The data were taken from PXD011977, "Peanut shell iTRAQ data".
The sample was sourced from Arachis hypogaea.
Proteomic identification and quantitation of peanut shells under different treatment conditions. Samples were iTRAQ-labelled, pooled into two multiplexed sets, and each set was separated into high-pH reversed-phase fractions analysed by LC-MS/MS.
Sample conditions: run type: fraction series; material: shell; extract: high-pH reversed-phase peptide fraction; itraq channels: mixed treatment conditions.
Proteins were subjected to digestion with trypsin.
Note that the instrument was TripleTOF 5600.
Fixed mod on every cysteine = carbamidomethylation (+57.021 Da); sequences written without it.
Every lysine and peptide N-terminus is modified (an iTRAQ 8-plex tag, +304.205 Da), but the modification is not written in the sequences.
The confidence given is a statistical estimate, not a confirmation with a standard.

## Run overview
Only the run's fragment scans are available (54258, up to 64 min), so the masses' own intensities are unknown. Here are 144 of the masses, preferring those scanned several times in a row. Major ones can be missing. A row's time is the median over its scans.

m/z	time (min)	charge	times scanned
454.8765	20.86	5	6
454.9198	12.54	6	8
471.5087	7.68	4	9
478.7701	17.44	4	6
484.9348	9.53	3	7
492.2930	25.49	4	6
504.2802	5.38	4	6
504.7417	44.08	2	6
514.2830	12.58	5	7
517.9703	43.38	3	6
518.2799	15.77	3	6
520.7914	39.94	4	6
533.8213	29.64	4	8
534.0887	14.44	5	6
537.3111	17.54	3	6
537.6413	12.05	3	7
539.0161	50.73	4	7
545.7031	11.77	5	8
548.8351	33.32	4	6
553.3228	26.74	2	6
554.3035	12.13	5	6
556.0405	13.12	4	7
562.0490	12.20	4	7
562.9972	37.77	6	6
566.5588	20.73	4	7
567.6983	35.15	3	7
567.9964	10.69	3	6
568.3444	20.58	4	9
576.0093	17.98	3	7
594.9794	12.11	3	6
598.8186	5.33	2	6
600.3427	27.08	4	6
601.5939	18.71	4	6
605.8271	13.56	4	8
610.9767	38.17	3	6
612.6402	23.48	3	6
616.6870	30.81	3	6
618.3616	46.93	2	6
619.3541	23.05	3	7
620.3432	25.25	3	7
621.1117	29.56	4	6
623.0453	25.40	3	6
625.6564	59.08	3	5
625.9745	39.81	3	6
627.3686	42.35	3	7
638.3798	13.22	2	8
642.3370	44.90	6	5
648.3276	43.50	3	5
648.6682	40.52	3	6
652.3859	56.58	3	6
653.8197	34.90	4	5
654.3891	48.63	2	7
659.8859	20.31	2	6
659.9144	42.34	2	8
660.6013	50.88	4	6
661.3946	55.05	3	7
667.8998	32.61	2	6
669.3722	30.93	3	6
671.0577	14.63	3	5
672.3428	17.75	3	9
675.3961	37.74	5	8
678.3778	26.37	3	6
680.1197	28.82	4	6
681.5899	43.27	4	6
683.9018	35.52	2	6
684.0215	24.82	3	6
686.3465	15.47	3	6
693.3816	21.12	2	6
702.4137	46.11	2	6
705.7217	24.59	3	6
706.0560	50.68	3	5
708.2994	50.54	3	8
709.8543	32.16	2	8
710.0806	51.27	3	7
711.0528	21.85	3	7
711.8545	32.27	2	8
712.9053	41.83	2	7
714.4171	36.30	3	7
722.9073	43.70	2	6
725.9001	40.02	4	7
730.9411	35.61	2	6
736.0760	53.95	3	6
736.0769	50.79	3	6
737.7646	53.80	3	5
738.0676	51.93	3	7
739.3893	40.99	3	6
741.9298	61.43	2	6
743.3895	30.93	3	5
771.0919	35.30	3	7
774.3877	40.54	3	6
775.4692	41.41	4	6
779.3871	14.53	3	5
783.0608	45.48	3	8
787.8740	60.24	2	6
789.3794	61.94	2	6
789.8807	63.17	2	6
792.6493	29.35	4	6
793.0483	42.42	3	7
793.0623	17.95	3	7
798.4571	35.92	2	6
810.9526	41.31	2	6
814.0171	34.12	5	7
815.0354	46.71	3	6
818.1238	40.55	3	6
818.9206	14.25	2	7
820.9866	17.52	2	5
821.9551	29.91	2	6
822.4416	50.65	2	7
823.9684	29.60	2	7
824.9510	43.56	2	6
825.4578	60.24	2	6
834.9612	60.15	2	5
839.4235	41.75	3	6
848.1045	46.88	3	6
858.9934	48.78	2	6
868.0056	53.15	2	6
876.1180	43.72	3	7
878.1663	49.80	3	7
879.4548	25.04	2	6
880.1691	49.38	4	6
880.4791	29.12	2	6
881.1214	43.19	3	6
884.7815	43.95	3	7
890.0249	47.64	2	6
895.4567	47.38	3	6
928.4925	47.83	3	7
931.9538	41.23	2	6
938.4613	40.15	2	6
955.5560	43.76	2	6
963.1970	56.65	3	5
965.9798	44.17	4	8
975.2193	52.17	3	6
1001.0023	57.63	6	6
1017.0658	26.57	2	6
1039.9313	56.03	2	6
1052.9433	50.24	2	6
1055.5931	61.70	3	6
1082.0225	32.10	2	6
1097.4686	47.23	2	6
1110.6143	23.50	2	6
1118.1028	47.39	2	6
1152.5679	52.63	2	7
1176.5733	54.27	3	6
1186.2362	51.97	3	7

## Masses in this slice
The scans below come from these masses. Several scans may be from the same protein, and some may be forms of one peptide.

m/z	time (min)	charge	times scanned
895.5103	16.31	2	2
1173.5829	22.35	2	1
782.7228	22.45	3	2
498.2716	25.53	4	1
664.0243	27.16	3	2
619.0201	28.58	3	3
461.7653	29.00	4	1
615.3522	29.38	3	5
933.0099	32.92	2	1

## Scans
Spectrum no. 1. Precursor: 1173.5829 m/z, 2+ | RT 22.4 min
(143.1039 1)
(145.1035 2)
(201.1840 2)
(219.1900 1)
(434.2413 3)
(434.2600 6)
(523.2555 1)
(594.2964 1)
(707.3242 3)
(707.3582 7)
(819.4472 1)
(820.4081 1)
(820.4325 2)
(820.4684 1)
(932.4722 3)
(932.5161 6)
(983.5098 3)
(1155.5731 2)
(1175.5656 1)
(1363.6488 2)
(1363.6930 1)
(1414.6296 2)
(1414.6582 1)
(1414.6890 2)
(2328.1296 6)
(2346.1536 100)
Marked peaks:
y4: 523.2555
y5 +A: 594.2964
y10: 1175.5656
y12 +ST: 1363.6488
y14++ +IY: 820.4081
b1 +E: 434.2600
b4 +TGD: 707.3582
b5 +I: 820.4325
b6 +Y: 983.5098
b10: 1414.6582
precursor: 2346.1536
Putative IDs:
1. ETGDIYSTNEPQLAFNSR 0.90

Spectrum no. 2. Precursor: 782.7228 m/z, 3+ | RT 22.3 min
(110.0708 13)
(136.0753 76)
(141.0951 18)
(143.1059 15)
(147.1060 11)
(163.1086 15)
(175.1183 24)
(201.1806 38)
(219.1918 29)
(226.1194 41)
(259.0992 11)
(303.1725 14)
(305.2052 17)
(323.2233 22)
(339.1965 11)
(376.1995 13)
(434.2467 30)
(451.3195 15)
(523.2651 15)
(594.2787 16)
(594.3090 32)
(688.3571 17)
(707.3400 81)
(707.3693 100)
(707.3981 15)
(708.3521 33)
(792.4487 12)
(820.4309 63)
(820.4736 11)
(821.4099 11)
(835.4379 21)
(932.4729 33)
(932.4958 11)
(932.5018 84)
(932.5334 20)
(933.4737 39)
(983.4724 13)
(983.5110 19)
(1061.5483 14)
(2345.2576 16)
Same neutral mass as scan 1, at another charge and at about the same time. Shared peaks include that scan's b5, b6, y4 and y5.
Marked peaks:
y1 +R: 175.1183
y3 +NS: 376.1995
y4 +F: 523.2651
y5 +A: 594.3090
y7 +QL: 835.4379
y8 +P: 932.4958
y9 +E: 1061.5483
b1 +E: 434.2467
b4 +TGD: 707.3400
b5 +I: 820.4309
b6 +Y: 983.5110
Imm-Y: 136.0753
Putative IDs:
1. ETGDIYSTNEPQLAFNSR 0.99

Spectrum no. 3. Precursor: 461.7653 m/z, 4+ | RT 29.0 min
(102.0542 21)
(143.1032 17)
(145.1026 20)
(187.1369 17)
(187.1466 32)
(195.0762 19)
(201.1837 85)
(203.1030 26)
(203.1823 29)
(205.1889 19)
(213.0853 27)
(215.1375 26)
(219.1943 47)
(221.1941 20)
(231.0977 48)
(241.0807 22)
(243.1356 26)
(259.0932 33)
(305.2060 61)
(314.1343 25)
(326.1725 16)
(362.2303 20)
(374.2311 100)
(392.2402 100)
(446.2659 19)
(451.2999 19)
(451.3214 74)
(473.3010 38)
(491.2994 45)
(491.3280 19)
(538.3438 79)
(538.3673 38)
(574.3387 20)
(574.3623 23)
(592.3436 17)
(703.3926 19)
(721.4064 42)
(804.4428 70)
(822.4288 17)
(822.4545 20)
Marked peaks:
y1 +K: 451.3214
y2 +S: 538.3438
b1 +S: 392.2402
b4 +VTE: 721.4064
b5 +T: 822.4545
y5-H2O++: 446.2659
b2-H2O: 473.3010
b4-H2O: 703.3926
b5-H2O: 804.4428
Imm-E: 102.0542
Putative IDs:
1. SVTETIEELSK 0.99

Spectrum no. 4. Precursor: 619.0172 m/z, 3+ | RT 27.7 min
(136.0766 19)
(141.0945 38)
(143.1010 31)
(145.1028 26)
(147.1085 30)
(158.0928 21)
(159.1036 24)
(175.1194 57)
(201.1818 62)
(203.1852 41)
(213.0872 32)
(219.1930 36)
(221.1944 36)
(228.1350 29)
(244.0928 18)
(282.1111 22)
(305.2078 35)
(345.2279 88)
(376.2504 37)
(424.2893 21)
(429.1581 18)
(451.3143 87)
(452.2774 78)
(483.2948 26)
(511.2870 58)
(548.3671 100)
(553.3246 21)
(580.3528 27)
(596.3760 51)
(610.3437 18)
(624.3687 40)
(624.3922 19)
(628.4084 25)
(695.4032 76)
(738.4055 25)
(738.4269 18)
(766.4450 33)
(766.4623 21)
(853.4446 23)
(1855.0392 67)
Marked peaks:
y1 +R: 175.1194
y3 +AV: 345.2279
b1 +A: 376.2504
y1-NH3: 158.0928
b3-NH3: 628.4084
precursor: 1855.0392
Imm-Y: 136.0766
Putative IDs:
1. ALRPYFELTN[+0.9840]AVR 0.40

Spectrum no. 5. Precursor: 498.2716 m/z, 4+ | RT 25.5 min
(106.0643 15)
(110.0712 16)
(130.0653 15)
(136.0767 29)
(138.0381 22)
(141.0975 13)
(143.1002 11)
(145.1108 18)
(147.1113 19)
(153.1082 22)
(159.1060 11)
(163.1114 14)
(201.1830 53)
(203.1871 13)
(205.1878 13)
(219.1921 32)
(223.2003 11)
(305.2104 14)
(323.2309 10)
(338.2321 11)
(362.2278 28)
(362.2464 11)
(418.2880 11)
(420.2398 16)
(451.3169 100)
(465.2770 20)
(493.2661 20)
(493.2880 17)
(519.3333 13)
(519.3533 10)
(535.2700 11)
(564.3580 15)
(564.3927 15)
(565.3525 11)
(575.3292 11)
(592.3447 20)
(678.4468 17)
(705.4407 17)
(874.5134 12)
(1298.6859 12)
Marked peaks:
y1 +K: 451.3169
b1 +N[+0.9840]: 420.2398
b2 +D: 535.2700
whole tag: 305.2104
Putative IDs:
1. N[+0.9840]DSELSTLSGVMK 0.35

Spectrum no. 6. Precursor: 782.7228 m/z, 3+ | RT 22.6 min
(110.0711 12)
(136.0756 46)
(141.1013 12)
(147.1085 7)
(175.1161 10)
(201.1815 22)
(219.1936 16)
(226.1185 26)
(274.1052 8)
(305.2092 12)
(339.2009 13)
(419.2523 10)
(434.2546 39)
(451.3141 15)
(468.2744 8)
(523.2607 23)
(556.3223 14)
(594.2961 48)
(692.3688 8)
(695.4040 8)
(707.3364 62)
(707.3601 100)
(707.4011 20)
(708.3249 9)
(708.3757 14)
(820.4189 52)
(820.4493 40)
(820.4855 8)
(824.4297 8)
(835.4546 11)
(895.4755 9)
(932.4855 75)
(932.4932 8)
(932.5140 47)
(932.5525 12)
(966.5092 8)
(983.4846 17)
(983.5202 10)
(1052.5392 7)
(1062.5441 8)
The same precursor as scan 2 and at about the same time. The peaks in common include that scan's b1, b5, y1, y4, y5, y7 and y8.
Marked peaks:
y1 +R: 175.1161
y4 +FNS: 523.2607
y5 +A: 594.2961
y7 +QL: 835.4546
y8 +P: 932.4932
y14++: 820.4189
b1 +E: 434.2546
b4 +TGD: 707.3601
b5 +I: 820.4493
b6 +Y: 983.4846
b7-H2O: 1052.5392
PQ internal: 226.1185
TGD internal: 274.1052
PQL internal: 339.2009
Imm-Y: 136.0756
Putative IDs:
1. ETGDIYSTNEPQLAFNSR 0.99

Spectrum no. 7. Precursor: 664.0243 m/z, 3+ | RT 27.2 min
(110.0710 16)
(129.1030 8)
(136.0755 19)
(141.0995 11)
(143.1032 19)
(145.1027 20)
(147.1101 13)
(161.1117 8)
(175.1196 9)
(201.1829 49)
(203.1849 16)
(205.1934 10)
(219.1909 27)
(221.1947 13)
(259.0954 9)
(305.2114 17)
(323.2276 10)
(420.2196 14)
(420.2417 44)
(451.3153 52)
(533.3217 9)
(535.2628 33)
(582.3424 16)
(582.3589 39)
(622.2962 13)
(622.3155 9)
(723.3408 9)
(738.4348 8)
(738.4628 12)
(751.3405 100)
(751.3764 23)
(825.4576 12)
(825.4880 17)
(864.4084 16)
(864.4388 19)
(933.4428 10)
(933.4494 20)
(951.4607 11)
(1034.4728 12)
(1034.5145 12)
Marked peaks:
y1 +K: 451.3153
y2 +M: 582.3589
y4 +GV: 738.4348
y5 +S: 825.4880
b1 +N[+0.9840]: 420.2417
b2 +D: 535.2628
b3 +S: 622.2962
b4 +E: 751.3405
b5 +L: 864.4388
b6 +S: 951.4607
b6-H2O: 933.4494
b7-H2O: 1034.5145
a4: 723.3408
whole tag: 305.2114
Putative IDs:
1. N[+0.9840]DSELSTLSGVMK 0.99

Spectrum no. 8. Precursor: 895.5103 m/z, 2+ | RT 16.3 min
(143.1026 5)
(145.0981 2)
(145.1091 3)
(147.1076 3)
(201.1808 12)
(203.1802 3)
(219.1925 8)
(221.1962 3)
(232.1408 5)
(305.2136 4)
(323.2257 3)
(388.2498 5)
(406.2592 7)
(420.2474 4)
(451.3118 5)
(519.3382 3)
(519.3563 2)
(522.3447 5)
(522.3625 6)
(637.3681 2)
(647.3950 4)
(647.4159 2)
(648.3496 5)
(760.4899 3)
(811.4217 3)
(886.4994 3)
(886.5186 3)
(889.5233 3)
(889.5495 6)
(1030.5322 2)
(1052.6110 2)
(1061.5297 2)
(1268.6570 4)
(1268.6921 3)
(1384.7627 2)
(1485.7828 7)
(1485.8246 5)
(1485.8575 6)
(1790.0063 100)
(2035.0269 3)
Marked peaks:
y1 +K: 451.3118
y2 +A: 522.3625
y6: 1030.5322
y9 +IQL: 1384.7627
b1 +T: 406.2592
b2 +I: 519.3382
b3 +Q: 647.3950
b4 +L: 760.4899
b5 +E: 889.5233
b6 +Y: 1052.6110
b8 +TD: 1268.6570
precursor-H2O++: 886.4994
precursor: 1790.0063
whole tag: 305.2136
Putative IDs:
1. TIQLEYTDAK 0.99

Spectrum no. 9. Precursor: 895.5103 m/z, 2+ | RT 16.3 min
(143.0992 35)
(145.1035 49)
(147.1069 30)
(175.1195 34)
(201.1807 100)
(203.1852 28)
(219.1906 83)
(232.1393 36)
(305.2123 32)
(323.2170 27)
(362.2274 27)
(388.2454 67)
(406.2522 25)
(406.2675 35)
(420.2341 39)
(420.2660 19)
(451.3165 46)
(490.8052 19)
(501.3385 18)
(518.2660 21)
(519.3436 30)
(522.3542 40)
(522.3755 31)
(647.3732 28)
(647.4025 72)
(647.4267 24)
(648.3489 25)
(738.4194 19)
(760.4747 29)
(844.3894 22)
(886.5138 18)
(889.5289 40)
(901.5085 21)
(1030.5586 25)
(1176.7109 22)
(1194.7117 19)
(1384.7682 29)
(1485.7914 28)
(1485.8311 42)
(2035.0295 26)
The same precursor as scan 8 and at about the same time. Recurring here: that scan's b1, b2, b3, b4, b5, y1, y2 and y9.
Marked peaks:
y1 +K: 451.3165
y2 +A: 522.3542
y4 +TD: 738.4194
y5 +Y: 901.5085
y9: 1384.7682
b1 +T: 406.2675
b2 +I: 519.3436
b3 +Q: 647.4025
b4 +L: 760.4747
b5 +E: 889.5289
b2-H2O: 501.3385
precursor-H2O++: 886.5138
whole tag: 305.2123
Putative IDs:
1. TIQLEYTDAK 0.99

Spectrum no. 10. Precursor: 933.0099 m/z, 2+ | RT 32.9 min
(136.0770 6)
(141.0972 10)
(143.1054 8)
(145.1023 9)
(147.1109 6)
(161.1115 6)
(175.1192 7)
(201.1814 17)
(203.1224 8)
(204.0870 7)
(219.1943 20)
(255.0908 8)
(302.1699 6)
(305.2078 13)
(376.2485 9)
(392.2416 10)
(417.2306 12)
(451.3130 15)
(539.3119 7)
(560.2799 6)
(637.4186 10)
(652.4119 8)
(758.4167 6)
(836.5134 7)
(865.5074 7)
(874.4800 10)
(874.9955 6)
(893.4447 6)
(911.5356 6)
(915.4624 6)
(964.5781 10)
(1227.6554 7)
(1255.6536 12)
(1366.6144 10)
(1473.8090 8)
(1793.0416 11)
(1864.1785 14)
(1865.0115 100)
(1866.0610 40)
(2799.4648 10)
Marked peaks:
y1 +R: 175.1192
y6: 758.4167
y10: 1227.6554
y12 +FV: 1473.8090
b1 +S: 392.2416
b2 +F: 539.3119
b5 +VQV: 865.5074
precursor: 1865.0115
Putative IDs:
1. SFVQVQNILDQNR 0.90

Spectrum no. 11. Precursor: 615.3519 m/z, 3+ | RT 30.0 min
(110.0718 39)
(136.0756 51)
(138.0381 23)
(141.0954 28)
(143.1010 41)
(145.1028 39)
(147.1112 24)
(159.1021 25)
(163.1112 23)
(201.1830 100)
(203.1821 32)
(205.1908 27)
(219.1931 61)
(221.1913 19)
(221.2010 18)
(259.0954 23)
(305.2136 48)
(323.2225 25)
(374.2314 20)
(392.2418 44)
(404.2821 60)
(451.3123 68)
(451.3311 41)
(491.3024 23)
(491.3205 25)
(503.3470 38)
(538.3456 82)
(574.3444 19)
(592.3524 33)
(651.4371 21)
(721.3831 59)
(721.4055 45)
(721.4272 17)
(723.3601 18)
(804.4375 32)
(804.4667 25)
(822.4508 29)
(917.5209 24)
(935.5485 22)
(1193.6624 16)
Same neutral mass as scan 3, in a different charge state. The peaks in common include that scan's b1, b4, b5, y1 and y2.
Marked peaks:
y1 +K: 451.3123
y2 +S: 538.3456
y3 +L: 651.4371
b1 +S: 392.2418
b2 +V: 491.3205
b3 +T: 592.3524
b4 +E: 721.4055
b5 +T: 822.4508
b6 +I: 935.5485
b3-H2O: 574.3444
b5-H2O: 804.4375
b6-H2O: 917.5209
whole tag: 305.2136
Putative IDs:
1. SVTETIEELSK 0.99

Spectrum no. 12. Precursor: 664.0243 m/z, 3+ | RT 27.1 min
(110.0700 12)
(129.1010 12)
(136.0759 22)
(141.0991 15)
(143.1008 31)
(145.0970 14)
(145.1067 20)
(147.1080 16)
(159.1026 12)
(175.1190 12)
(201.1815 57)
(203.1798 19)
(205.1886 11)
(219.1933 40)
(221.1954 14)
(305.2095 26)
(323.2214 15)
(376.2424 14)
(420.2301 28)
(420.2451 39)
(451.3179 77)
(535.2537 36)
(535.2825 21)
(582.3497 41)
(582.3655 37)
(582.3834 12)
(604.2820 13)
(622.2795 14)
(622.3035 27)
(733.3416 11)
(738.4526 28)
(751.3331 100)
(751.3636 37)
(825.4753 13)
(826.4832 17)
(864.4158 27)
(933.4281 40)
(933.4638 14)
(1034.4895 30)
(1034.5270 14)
The same precursor as scan 7 and at about the same time. Shared peaks include scan 7's b1, b3, b4, y1, y2, y4 and y5.
Marked peaks:
y1 +K: 451.3179
y2 +M: 582.3655
y4 +GV: 738.4526
y5 +S: 825.4753
b1 +N[+0.9840]: 420.2451
b3 +DS: 622.3035
b4 +E: 751.3331
b5 +L: 864.4158
b3-H2O: 604.2820
b4-H2O: 733.3416
b6-H2O: 933.4638
b7-H2O: 1034.4895
Putative IDs:
1. N[+0.9840]DSELSTLSGVMK 0.99

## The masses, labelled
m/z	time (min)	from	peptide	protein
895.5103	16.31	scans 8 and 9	TIQLEYTDAK	PCI domain-containing protein (A0A445CCK0)
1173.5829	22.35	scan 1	ETGDIYSTNEPQLAFNSR	PCI domain-containing protein (A0A445CCK0)
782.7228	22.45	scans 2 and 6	ETGDIYSTNEPQLAFNSR	PCI domain-containing protein (A0A445CCK0)
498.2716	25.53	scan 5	N[+0.9840]DSELSTLSGVMK (only a guess)	3-hydroxyisobutyryl-CoA hydrolase (A0A445DXE5), if the peptide is right
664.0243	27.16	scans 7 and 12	N[+0.9840]DSELSTLSGVMK	3-hydroxyisobutyryl-CoA hydrolase (A0A445DXE5)
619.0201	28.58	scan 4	ALRPYFELTN[+0.9840]AVR (only a guess)	PCI domain-containing protein (A0A445CCK0), if the peptide is right
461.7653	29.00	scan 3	SVTETIEELSK	3-hydroxyisobutyryl-CoA hydrolase (A0A445DXE5)
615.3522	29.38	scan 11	SVTETIEELSK	3-hydroxyisobutyryl-CoA hydrolase (A0A445DXE5)
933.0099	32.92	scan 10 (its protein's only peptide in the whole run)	SFVQVQNILDQNR	Protein EARLY FLOWERING 4 domain-containing protein (A0A444WNN2) (rests on one peptide)

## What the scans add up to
- Scans 1, 2, 6, 8 and 9: 2 peptides of PCI domain-containing protein (Ahy_A07g034732, A0A445CCK0). These scans cover residues 250-259 and 417-434 of its 487 residues. Scan 4 may belong here too.
- Scans 3, 7, 11 and 12: 2 peptides of 3-hydroxyisobutyryl-CoA hydrolase (Ahy_A03g014327, A0A445DXE5). These scans cover residues 326-336 and 381-393 of its 454 residues. Scan 5 may belong here too.